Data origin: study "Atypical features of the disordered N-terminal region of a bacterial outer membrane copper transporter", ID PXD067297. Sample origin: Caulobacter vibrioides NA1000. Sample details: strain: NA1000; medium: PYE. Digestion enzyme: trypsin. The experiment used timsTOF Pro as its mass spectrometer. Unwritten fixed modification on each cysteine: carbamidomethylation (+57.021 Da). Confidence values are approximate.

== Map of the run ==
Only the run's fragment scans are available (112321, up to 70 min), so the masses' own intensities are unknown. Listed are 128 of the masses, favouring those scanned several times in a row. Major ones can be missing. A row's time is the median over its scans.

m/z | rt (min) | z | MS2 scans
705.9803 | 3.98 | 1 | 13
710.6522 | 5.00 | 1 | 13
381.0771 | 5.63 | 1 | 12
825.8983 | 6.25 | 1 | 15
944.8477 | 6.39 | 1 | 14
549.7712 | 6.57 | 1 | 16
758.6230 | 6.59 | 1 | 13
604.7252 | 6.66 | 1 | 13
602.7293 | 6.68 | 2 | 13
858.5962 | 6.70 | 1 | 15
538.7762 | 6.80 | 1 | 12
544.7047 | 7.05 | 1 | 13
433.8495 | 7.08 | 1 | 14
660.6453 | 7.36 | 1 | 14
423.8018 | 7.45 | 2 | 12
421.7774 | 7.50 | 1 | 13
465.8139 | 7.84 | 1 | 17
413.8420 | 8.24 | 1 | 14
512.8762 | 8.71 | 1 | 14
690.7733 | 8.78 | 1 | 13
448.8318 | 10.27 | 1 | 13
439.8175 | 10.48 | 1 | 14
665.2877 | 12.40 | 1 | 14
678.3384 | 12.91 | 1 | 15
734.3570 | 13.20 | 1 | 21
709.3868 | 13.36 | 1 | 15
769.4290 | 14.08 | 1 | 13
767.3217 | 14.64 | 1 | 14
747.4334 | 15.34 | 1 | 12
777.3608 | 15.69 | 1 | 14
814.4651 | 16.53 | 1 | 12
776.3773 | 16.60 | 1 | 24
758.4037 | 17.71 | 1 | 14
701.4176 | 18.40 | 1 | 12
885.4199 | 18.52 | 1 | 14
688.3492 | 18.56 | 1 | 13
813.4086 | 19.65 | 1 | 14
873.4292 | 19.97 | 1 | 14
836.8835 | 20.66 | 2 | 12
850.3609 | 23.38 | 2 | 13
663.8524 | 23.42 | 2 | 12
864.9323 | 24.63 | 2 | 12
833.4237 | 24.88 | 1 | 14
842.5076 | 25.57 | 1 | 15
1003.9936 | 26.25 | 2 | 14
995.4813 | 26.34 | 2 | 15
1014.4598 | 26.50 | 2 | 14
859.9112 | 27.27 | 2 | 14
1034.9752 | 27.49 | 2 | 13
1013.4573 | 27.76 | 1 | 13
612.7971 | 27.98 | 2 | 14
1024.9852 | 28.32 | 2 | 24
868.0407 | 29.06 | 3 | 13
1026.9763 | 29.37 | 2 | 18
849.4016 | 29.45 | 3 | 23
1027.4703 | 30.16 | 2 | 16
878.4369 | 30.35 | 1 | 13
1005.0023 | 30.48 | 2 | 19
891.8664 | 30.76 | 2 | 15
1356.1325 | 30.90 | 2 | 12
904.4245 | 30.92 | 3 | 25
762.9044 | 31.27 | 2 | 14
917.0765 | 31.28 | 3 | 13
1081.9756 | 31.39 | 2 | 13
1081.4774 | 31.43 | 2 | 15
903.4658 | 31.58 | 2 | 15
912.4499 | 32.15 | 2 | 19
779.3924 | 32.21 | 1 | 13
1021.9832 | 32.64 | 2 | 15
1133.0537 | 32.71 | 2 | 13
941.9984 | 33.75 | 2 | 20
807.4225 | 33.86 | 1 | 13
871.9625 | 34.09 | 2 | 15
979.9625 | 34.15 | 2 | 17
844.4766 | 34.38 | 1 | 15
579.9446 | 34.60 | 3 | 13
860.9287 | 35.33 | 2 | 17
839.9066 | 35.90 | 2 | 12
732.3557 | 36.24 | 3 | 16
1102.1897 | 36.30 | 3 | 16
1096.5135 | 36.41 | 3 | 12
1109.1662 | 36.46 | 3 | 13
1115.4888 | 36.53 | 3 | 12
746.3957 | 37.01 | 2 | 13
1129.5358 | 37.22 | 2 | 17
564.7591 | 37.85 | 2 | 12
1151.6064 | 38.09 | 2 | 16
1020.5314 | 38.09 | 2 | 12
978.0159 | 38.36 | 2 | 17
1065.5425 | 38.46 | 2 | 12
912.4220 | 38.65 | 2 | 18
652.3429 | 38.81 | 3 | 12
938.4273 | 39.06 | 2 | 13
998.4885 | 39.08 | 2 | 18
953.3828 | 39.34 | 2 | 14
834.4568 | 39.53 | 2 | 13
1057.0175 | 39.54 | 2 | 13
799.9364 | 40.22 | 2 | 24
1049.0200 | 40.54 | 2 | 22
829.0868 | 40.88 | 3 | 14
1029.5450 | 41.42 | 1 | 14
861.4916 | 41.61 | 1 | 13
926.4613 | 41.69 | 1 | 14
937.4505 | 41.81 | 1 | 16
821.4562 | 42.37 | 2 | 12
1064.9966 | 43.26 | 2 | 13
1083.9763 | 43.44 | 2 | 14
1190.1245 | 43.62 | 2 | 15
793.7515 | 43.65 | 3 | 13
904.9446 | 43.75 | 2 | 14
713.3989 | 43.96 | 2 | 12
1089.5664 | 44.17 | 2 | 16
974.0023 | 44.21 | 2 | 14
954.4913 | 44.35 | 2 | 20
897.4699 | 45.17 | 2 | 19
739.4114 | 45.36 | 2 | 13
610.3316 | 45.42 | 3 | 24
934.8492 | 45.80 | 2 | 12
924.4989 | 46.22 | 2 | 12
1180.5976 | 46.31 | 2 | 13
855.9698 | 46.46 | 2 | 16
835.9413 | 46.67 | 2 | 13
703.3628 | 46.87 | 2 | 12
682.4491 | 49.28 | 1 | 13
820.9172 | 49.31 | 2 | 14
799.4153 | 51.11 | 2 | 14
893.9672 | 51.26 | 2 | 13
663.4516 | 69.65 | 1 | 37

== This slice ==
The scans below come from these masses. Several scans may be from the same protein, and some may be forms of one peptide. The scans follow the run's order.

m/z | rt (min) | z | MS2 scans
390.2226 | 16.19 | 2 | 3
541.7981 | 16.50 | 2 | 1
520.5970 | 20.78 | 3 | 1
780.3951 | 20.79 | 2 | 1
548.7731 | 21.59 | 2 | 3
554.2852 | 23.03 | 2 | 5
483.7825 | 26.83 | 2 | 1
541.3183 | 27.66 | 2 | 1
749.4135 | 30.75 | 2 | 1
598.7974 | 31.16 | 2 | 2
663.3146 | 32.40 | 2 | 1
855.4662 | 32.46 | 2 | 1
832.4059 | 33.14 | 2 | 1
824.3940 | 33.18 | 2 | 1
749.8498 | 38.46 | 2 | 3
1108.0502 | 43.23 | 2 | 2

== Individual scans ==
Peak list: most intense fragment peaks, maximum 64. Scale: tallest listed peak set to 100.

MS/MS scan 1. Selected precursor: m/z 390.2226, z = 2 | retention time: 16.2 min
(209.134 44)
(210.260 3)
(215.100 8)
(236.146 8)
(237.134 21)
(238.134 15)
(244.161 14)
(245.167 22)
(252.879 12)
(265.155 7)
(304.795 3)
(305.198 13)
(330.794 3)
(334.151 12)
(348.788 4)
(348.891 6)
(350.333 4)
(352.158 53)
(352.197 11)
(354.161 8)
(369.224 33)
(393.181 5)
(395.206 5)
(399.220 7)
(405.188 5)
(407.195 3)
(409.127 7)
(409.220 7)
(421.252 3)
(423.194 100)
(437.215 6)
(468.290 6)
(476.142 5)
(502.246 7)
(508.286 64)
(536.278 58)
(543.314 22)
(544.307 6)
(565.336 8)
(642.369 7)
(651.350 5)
Identified fragments: a2 209.134; VD internal 215.100; b2 237.134; y2 244.161; b3-H2O 334.151; b3 352.158; VDAL internal 399.220; b4-H2O 405.188; b4 423.194; a5 508.286; b5 536.278; y5 543.314; y6 642.369
Plausible peptides:
1. HVDALPK | 75%
Source protein: Peptidyl-prolyl cis-trans isomerase (CCNA_01655, A0A0H3C7Y1), if the peptide is right

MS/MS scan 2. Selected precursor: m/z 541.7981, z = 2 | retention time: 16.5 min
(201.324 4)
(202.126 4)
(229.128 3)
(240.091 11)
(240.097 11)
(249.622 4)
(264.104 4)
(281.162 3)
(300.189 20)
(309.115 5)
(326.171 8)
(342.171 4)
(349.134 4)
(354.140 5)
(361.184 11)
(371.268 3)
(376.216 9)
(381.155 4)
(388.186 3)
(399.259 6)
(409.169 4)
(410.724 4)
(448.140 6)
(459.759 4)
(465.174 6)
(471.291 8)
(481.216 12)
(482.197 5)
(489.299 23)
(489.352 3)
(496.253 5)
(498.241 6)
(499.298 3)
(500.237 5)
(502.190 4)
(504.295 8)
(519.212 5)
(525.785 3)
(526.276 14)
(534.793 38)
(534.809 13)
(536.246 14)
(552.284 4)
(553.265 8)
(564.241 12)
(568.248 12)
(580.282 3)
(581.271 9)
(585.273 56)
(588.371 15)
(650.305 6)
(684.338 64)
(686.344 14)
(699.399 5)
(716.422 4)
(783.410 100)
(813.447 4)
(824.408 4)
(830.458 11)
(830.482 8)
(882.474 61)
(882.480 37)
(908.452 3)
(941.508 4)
Identified fragments: b3 300.189; y3 361.184; b4 399.259; y4-NH3 481.216; y4 498.241; y5-NH3 568.248; y5 585.273; y6 684.338; y7 783.410; y8 882.480
Plausible peptides:
1. TVVVVSHGER | 99%
Source protein: P-type Zn(2+) transporter (CCNA_02811, A0A0H3CA19)

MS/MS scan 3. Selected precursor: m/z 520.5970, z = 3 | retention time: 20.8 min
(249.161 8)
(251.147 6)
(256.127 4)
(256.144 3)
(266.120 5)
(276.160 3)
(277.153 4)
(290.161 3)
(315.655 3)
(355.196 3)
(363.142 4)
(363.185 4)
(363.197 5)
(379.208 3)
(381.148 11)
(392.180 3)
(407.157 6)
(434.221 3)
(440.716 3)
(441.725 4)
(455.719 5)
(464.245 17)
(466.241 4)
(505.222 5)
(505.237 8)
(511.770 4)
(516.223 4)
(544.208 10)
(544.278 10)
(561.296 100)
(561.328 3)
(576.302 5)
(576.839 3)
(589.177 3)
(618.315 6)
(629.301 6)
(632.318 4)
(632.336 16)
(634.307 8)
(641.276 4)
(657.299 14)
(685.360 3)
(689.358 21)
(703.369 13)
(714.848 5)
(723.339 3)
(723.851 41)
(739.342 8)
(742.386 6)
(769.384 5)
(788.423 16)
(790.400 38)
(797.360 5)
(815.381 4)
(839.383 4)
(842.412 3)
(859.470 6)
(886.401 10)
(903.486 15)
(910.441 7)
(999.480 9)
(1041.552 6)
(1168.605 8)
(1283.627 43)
Identified fragments: a2 249.161; b2 277.153; y3 363.197; QHL internal 379.208; DQH internal 381.148; b3 392.180; YDQ internal 407.157; b8-H2O++ 455.719; y4 464.245; QHLS internal 466.241; y10-H2O++ 511.770; y5 561.296; a5 629.301; y6 632.336; b5 657.299; y7-H2O 685.360; y7 703.369; y13-H2O++ 714.848; y13++ 723.851; y8 790.400; y9 903.486; b8-H2O 910.441; b9 999.480; y11 1168.605; y12 1283.627
Plausible peptides:
1. LYDQHLSAAPTSTR | 99%
Source protein: Citrate lyase beta chain/citryl-CoA lyase subunit (CCNA_03774, A0A0H3CCF9)

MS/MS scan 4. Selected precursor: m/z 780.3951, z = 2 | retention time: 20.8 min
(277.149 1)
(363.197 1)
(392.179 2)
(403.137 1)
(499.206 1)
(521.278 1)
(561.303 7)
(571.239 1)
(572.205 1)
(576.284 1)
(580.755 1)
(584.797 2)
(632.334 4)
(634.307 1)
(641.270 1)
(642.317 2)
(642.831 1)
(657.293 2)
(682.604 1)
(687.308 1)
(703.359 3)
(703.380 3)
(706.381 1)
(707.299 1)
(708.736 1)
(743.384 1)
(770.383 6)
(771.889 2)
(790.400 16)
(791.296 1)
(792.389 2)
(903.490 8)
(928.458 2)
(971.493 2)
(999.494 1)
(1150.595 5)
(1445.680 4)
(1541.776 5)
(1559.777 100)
The same neutral mass as scan 3, in a different charge state and at about the same time. Shared peaks include that scan's b5, b9, y3, y5, y6, y7, y8 and y9.
Identified fragments: y3 363.197; b3 392.179; y5 561.303; y11-NH3++ 576.284; y11++ 584.797; y6 632.334; b12-NH3++ 634.307; y12++ 642.317; b5 657.293; y7 703.380; b6 770.383; prec-NH3++ 771.889; y8 790.400; y9 903.490; b8 928.458; a9 971.493; b9 999.494; y11-H2O 1150.595; prec 1559.777
Plausible peptides:
1. LYDQHLSAAPTSTR | 99%
Source protein: Citrate lyase beta chain/citryl-CoA lyase subunit (CCNA_03774, A0A0H3CCF9)

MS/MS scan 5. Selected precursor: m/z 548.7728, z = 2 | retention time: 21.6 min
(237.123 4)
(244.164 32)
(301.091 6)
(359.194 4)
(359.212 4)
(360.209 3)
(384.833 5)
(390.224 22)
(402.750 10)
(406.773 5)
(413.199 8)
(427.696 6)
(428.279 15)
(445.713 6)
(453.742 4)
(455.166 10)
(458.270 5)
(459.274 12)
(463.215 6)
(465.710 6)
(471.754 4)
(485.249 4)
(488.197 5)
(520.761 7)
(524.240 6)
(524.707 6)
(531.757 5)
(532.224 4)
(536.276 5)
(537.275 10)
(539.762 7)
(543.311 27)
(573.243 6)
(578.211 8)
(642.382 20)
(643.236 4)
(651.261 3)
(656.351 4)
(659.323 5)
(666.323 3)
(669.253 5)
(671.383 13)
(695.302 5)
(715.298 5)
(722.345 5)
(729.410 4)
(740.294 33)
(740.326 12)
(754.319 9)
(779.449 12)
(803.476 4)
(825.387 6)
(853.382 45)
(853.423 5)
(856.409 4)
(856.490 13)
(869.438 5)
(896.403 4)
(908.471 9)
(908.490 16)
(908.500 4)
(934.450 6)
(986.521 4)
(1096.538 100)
Identified fragments: y2 244.164; y7++ 390.224; y4 428.279; b4 455.166; prec-H2O++ 539.762; y5 543.311; y6 642.382; b6-H2O 651.261; b6 669.253; b7 740.294; y7 779.449; a8 825.387; b8 853.382; y8 908.490; prec 1096.538
Plausible peptides:
1. GMEHVDALPK | 99%
Source protein: Peptidyl-prolyl cis-trans isomerase (CCNA_01655, A0A0H3C7Y1)

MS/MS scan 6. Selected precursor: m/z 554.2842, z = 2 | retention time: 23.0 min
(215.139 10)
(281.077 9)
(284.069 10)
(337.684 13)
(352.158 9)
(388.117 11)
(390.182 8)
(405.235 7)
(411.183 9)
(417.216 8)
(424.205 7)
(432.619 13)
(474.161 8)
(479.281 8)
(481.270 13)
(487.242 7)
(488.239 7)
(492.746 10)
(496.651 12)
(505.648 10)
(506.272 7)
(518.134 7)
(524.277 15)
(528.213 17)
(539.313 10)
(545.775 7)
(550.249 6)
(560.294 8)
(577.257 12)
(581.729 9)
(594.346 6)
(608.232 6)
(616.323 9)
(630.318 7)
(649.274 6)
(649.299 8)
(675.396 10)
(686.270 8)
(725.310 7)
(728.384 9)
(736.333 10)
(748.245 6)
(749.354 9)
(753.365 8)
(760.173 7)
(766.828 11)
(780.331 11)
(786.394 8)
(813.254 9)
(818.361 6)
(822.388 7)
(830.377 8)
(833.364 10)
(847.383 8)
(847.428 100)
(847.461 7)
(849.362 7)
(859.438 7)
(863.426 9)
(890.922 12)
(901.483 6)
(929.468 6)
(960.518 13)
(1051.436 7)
Identified fragments: y3 390.182; y4 487.242; b5-H2O 506.272; b5 524.277; prec-NH3++ 545.775; y7 822.388; b8 847.428; b9 960.518
Plausible peptides:
1. VVSHTPPELE | 99%
Source protein: Exodeoxyribonuclease III (CCNA_03821, A0A0H3CG43)

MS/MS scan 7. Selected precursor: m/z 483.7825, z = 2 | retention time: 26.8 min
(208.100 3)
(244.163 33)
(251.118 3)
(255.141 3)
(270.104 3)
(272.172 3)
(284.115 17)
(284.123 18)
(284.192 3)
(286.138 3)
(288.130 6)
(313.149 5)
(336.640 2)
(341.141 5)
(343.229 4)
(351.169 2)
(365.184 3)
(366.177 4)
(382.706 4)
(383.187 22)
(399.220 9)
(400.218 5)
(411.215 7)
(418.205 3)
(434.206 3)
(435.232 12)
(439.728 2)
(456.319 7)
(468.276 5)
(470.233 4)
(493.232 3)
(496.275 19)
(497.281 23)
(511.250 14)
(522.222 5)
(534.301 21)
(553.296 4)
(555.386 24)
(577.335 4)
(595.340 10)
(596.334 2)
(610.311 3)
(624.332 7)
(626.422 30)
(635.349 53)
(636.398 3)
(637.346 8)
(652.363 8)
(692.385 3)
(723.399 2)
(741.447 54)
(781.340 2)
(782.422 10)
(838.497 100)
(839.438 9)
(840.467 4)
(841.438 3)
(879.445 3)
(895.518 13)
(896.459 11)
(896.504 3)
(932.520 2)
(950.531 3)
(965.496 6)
Identified fragments: y2 244.163; GPD internal 270.104; PDA internal 284.123; DAV internal 286.138; a4 313.149; b4 341.141; y3 343.229; DAVL internal 399.220; y4 456.319; b6-H2O 493.232; PDAVL internal 496.275; b6 511.250; y5 555.386; PDAVLV internal 595.340; a7 596.334; b7 624.332; y6 626.422; b8 723.399; y7 741.447; y8 838.497; y9 895.518
Plausible peptides:
1. AGPDAVLVPK | 99%
Source protein: Citrate lyase beta chain/citryl-CoA lyase subunit (CCNA_03774, A0A0H3CCF9)

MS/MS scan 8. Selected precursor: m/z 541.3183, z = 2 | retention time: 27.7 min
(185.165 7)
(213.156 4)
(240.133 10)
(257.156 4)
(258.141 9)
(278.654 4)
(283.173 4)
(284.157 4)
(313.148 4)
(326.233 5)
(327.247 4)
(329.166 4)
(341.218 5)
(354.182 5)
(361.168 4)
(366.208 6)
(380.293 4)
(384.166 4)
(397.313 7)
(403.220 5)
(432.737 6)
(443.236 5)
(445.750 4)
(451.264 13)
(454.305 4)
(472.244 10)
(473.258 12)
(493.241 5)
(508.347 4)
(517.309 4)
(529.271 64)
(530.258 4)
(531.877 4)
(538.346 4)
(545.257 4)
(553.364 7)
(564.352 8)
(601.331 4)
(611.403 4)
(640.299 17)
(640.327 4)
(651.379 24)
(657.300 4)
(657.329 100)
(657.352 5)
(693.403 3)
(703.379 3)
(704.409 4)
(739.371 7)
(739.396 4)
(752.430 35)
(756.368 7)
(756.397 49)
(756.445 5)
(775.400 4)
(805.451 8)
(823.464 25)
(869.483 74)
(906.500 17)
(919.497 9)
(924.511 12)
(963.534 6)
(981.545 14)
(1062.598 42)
Identified fragments: a2 185.165; b2 213.156; y6++ 329.166; LVQ internal 341.218; y4 472.244; y5 529.271; b5 553.364; y6-NH3 640.299; y6 657.329; y7-NH3 739.371; y7 756.397; y8 869.483
Plausible peptides:
1. VLLVQGPAER | 99%
Source protein: Nickel-responsive regulator NikR (CCNA_01902, A0A0H3C7P4)

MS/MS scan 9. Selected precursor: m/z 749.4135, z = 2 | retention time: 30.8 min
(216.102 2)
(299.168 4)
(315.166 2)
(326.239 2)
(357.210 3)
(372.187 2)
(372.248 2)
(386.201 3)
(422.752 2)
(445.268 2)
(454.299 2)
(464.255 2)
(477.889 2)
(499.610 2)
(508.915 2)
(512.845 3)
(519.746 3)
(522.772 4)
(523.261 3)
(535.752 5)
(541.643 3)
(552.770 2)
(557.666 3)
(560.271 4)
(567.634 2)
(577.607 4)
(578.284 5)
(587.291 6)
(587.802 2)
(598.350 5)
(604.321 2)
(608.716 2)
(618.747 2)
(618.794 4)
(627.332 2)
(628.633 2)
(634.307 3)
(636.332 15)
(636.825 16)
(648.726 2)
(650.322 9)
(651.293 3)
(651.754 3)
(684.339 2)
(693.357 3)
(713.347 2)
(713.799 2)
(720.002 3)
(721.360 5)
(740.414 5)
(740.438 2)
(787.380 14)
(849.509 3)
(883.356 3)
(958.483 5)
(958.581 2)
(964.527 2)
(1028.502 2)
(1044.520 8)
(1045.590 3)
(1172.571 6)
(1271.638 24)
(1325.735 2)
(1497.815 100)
Identified fragments: VQS internal 315.166; b3 326.239; VQSG internal 372.187; QSGI internal 386.201; b4 454.299; y4 464.255; y11-NH3++ 578.284; b6 598.350; y12++ 636.332; y6 650.322; y7 787.380; y10 1044.520; y11 1172.571; y12 1271.638; prec 1497.815
Plausible peptides:
1. LIVQSGIHDAFAAR | 50%
2. LLVQSGIHDAFAAR | 50%
Source protein: Succinic semialdehyde dehydrogenase (CCNA_03242, A0A0H3CEE2)

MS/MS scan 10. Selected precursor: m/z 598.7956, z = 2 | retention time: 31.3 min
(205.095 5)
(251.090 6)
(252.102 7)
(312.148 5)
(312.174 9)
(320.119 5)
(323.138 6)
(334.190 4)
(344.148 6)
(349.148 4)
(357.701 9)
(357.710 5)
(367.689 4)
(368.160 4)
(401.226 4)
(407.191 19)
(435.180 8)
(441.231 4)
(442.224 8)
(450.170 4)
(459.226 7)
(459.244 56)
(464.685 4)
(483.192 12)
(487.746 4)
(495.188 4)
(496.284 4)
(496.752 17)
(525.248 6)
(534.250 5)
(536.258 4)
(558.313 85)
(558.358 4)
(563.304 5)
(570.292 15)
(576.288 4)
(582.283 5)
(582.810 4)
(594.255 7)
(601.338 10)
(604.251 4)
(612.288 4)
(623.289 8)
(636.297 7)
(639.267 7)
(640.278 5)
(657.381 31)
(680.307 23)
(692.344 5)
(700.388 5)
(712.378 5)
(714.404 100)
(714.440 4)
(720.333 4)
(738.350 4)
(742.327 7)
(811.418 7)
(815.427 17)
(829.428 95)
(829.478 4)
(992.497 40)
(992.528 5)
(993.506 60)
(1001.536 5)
Identified fragments: b2 205.095; y2 312.174; y6++ 357.710; b3 368.160; y3-H2O 441.231; y3-NH3 442.224; y3 459.244; b4 483.192; y8-H2O++ 487.746; y8++ 496.752; y4 558.313; y9++ 570.292; b6 639.267; y5 657.381; y6 714.404; b7-H2O 720.333; b7 738.350; y7-H2O 811.418; y7 829.428; y8 992.497
Plausible peptides:
1. GFYDGVVFHR | 99%
Source protein: Peptidyl-prolyl cis-trans isomerase (CCNA_01655, A0A0H3C7Y1)

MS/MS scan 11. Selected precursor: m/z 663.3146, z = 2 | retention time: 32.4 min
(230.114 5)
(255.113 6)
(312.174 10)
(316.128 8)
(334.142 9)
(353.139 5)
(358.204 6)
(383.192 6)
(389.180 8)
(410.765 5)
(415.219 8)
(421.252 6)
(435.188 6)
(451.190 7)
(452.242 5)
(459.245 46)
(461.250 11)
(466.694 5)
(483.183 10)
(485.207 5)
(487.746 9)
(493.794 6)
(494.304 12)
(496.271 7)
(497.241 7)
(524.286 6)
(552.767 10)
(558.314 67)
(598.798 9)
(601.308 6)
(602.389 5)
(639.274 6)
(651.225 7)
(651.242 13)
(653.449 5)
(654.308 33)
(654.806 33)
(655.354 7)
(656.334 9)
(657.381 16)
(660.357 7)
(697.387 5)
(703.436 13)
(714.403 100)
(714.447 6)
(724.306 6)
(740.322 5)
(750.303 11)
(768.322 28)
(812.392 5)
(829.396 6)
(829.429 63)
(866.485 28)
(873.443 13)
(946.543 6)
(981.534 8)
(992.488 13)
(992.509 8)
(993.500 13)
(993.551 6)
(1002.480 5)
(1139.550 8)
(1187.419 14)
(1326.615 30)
Compared with scan 10, the neutral mass is about 129.04 Da heavier. Shared peaks include that scan's y2, y3, y4, y5, y6, y7 and y8. Shifted by that mass: scan 10's b2 to 334.142 (b3 here), b6 to 768.322 (b7 here).
Identified fragments: y2 312.174; b3-H2O 316.128; b3 334.142; y7++ 415.219; YDGV internal 435.188; y3 459.245; GFYD internal 483.183; y8-H2O++ 487.746; y4 558.314; y10++ 598.798; b6-H2O 651.242; prec-H2O++ 654.308; prec-NH3++ 654.806; y5 657.381; y6-NH3 697.387; y6 714.403; a7 740.322; b7-H2O 750.303; b7 768.322; y7-NH3 812.392; y7 829.429; y8 992.488; y8 iso1 993.500; y9 1139.550
Plausible peptides:
1. EGFYDGVVFHR | 99%
Source protein: Peptidyl-prolyl cis-trans isomerase (CCNA_01655, A0A0H3C7Y1)

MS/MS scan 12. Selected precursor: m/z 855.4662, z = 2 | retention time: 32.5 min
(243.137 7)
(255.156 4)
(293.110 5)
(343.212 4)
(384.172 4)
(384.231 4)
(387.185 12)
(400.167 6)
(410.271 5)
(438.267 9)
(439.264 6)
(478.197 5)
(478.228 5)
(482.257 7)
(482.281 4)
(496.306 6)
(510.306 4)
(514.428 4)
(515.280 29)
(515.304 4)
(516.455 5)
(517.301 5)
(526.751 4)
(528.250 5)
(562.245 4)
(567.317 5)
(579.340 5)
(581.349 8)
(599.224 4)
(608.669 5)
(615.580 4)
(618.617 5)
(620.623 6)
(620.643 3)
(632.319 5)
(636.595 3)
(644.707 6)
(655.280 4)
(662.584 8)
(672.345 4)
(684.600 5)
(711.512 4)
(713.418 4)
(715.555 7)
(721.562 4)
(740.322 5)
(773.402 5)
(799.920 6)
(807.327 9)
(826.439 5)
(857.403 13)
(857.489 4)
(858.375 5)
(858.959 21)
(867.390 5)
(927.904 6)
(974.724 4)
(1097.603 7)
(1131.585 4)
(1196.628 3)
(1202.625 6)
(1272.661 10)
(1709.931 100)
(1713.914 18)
Identified fragments: y4 387.185; a5 410.271; b5 438.267; y5 515.280; y7 713.418; y13 1272.661
Plausible peptides:
1. VGPALAAGCTVVVKPAAE | 60%
Source protein: Succinic semialdehyde dehydrogenase (CCNA_03242, A0A0H3CEE2), if the peptide is right

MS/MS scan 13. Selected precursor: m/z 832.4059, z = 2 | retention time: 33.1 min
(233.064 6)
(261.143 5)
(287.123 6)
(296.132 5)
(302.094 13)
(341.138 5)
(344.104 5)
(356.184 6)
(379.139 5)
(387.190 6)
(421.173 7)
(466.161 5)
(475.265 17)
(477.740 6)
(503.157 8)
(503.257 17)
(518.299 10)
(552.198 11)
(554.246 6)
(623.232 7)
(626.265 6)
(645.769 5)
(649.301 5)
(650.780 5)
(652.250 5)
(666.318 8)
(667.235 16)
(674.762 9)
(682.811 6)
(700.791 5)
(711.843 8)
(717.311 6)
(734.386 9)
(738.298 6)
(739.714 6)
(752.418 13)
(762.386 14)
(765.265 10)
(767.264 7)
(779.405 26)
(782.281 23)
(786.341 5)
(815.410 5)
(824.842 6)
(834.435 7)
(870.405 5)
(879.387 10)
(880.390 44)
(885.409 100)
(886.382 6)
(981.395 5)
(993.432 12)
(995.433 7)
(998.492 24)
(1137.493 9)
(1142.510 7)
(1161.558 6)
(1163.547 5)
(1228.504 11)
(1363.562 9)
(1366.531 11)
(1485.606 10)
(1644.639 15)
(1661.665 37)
Identified fragments: a4 475.265; b4 503.257; b5-NH3 649.301; b5 666.318; y13++ 711.843; y7 717.311; b6-NH3 762.386; b6 779.405; y9 885.409; y10 998.492; y11 1161.558
Plausible peptides:
1. IQNFYIPAGGDTPDR | 85%
Source protein: Exodeoxyribonuclease III (CCNA_03821, A0A0H3CG43)

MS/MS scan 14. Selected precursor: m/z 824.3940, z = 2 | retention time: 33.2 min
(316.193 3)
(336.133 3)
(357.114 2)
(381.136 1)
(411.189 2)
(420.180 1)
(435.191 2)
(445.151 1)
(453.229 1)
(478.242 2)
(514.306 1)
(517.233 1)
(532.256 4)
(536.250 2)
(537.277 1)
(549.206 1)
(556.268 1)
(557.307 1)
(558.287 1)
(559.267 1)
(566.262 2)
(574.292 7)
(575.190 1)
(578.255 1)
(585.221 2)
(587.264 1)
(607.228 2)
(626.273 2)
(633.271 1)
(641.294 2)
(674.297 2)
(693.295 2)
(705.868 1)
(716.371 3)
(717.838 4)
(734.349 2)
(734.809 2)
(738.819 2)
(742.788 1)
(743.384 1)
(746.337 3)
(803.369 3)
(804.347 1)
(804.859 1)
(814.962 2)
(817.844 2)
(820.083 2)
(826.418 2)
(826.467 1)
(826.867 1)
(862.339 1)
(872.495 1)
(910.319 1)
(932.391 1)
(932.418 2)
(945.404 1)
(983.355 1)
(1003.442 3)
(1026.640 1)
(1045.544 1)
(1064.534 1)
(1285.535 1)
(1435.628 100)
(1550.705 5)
Identified fragments: b5 514.306; y6 574.292; PGFMAQ[Deamidated] internal 633.271; b7 716.371; y8 746.337; y9 803.369; y10 932.418; y11 1003.442; y15 1435.628
Plausible peptides:
1. VIPGFMAQ[Deamidated]GGDPSGTGR | 60%
Source protein: Peptidyl-prolyl cis-trans isomerase (CCNA_01655, A0A0H3C7Y1), if the peptide is right

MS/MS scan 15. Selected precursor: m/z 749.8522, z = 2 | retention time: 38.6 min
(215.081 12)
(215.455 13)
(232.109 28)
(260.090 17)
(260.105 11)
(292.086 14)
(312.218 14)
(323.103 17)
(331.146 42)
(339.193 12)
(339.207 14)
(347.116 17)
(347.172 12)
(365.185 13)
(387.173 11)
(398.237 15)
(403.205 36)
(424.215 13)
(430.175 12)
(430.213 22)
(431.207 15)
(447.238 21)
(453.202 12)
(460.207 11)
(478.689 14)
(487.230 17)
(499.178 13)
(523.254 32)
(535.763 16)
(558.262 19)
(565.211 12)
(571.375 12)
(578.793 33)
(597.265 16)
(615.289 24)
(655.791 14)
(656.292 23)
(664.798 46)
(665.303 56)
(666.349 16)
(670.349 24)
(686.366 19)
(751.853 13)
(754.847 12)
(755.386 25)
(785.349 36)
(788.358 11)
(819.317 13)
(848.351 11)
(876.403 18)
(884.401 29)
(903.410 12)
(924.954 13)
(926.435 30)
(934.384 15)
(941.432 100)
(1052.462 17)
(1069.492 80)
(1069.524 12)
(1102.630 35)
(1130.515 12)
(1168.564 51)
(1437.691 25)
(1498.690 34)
Identified fragments: b3 331.146; b4 430.213; VCVQ internal 487.230; y5 523.254; b5 558.262; b6 615.289; y12-H2O++ 655.791; y12-NH3++ 656.292; y12++ 664.798; y12++ iso1 665.303; y7 785.349; y8 884.401; y9 941.432; y10-NH3 1052.462; y10 1069.492; y11 1168.564; prec 1498.690
Plausible peptides:
1. AVCVQGVDFGFDGK | 99%
Source protein: Citrate lyase beta chain/citryl-CoA lyase subunit (CCNA_03774, A0A0H3CCF9)

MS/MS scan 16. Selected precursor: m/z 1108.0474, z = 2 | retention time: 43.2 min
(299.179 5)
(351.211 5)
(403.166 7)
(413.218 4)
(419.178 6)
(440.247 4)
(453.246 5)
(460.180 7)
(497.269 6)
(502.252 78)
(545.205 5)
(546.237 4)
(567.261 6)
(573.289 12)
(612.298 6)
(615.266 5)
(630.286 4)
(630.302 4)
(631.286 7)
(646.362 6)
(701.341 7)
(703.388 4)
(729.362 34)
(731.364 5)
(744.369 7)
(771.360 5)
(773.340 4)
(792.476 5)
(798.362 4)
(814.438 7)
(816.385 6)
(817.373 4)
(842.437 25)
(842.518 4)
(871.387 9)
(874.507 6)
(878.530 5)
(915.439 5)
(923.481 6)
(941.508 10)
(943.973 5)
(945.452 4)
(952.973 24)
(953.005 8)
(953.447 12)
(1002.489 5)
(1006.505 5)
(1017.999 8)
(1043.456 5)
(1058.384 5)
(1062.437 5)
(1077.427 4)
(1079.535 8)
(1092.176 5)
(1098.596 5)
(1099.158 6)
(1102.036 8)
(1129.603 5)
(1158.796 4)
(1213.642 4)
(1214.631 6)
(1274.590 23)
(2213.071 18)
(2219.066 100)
Identified fragments: b4 460.180; y5 502.252; y6 573.289; b6 630.286; y7 701.341; b7 729.362; y8-H2O 798.362; y8 816.385; b8 842.437; y9 915.439; b9 941.508; y10 1002.489; b12 1213.642; y13 1274.590
Plausible peptides:
1. IACDGLVIVGQSSVDQAPVTGE | 99%
Source protein: P-type Zn(2+) transporter (CCNA_02811, A0A0H3CA19)

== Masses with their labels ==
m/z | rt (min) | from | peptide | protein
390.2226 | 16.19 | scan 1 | HVDALPK (uncertain) | Peptidyl-prolyl cis-trans isomerase (A0A0H3C7Y1), if the peptide is right
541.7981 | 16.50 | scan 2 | TVVVVSHGER | P-type Zn(2+) transporter (A0A0H3CA19)
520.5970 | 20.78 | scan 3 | LYDQHLSAAPTSTR | Citrate lyase beta chain/citryl-CoA lyase subunit (A0A0H3CCF9)
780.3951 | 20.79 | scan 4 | LYDQHLSAAPTSTR | Citrate lyase beta chain/citryl-CoA lyase subunit (A0A0H3CCF9)
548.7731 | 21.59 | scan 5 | GMEHVDALPK | Peptidyl-prolyl cis-trans isomerase (A0A0H3C7Y1)
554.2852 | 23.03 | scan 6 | VVSHTPPELE | Exodeoxyribonuclease III (A0A0H3CG43)
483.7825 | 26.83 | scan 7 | AGPDAVLVPK | Citrate lyase beta chain/citryl-CoA lyase subunit (A0A0H3CCF9)
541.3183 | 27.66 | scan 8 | VLLVQGPAER | Nickel-responsive regulator NikR (A0A0H3C7P4)
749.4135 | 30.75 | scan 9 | LIVQSGIHDAFAAR (I or L uncertain) | Succinic semialdehyde dehydrogenase (A0A0H3CEE2)
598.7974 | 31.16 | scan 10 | GFYDGVVFHR | Peptidyl-prolyl cis-trans isomerase (A0A0H3C7Y1)
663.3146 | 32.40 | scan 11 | EGFYDGVVFHR | Peptidyl-prolyl cis-trans isomerase (A0A0H3C7Y1)
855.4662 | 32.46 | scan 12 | VGPALAAGCTVVVKPAAE (uncertain) | Succinic semialdehyde dehydrogenase (A0A0H3CEE2), if the peptide is right
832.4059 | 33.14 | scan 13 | IQNFYIPAGGDTPDR | Exodeoxyribonuclease III (A0A0H3CG43)
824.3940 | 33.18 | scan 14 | VIPGFMAQ[Deamidated]GGDPSGTGR (uncertain) | Peptidyl-prolyl cis-trans isomerase (A0A0H3C7Y1), if the peptide is right
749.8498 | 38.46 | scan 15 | AVCVQGVDFGFDGK | Citrate lyase beta chain/citryl-CoA lyase subunit (A0A0H3CCF9)
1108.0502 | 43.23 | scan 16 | IACDGLVIVGQSSVDQAPVTGE | P-type Zn(2+) transporter (A0A0H3CA19)

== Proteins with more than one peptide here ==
- Scans 2 and 16: 2 peptides of P-type Zn(2+) transporter (CCNA_02811, A0A0H3CA19). These scans cover residues 186-207 and 479-488 of its 677 residues.
- Scans 3, 4, 7 and 15: 3 peptides of Citrate lyase beta chain/citryl-CoA lyase subunit (CCNA_03774, A0A0H3CCF9). These scans cover residues 91-100, 109-122 and 207-220 of its 295 residues.
- Scans 5, 10 and 11: 3 peptides of Peptidyl-prolyl cis-trans isomerase (CCNA_01655, A0A0H3C7Y1). These scans cover residues 40-50 and 127-136 of its 155 residues. Scans 1 and 14 may belong here too.
- Scans 6 and 13: 2 peptides of Exodeoxyribonuclease III (CCNA_03821, A0A0H3CG43). These scans cover residues 102-116 and 169-178 of its 268 residues.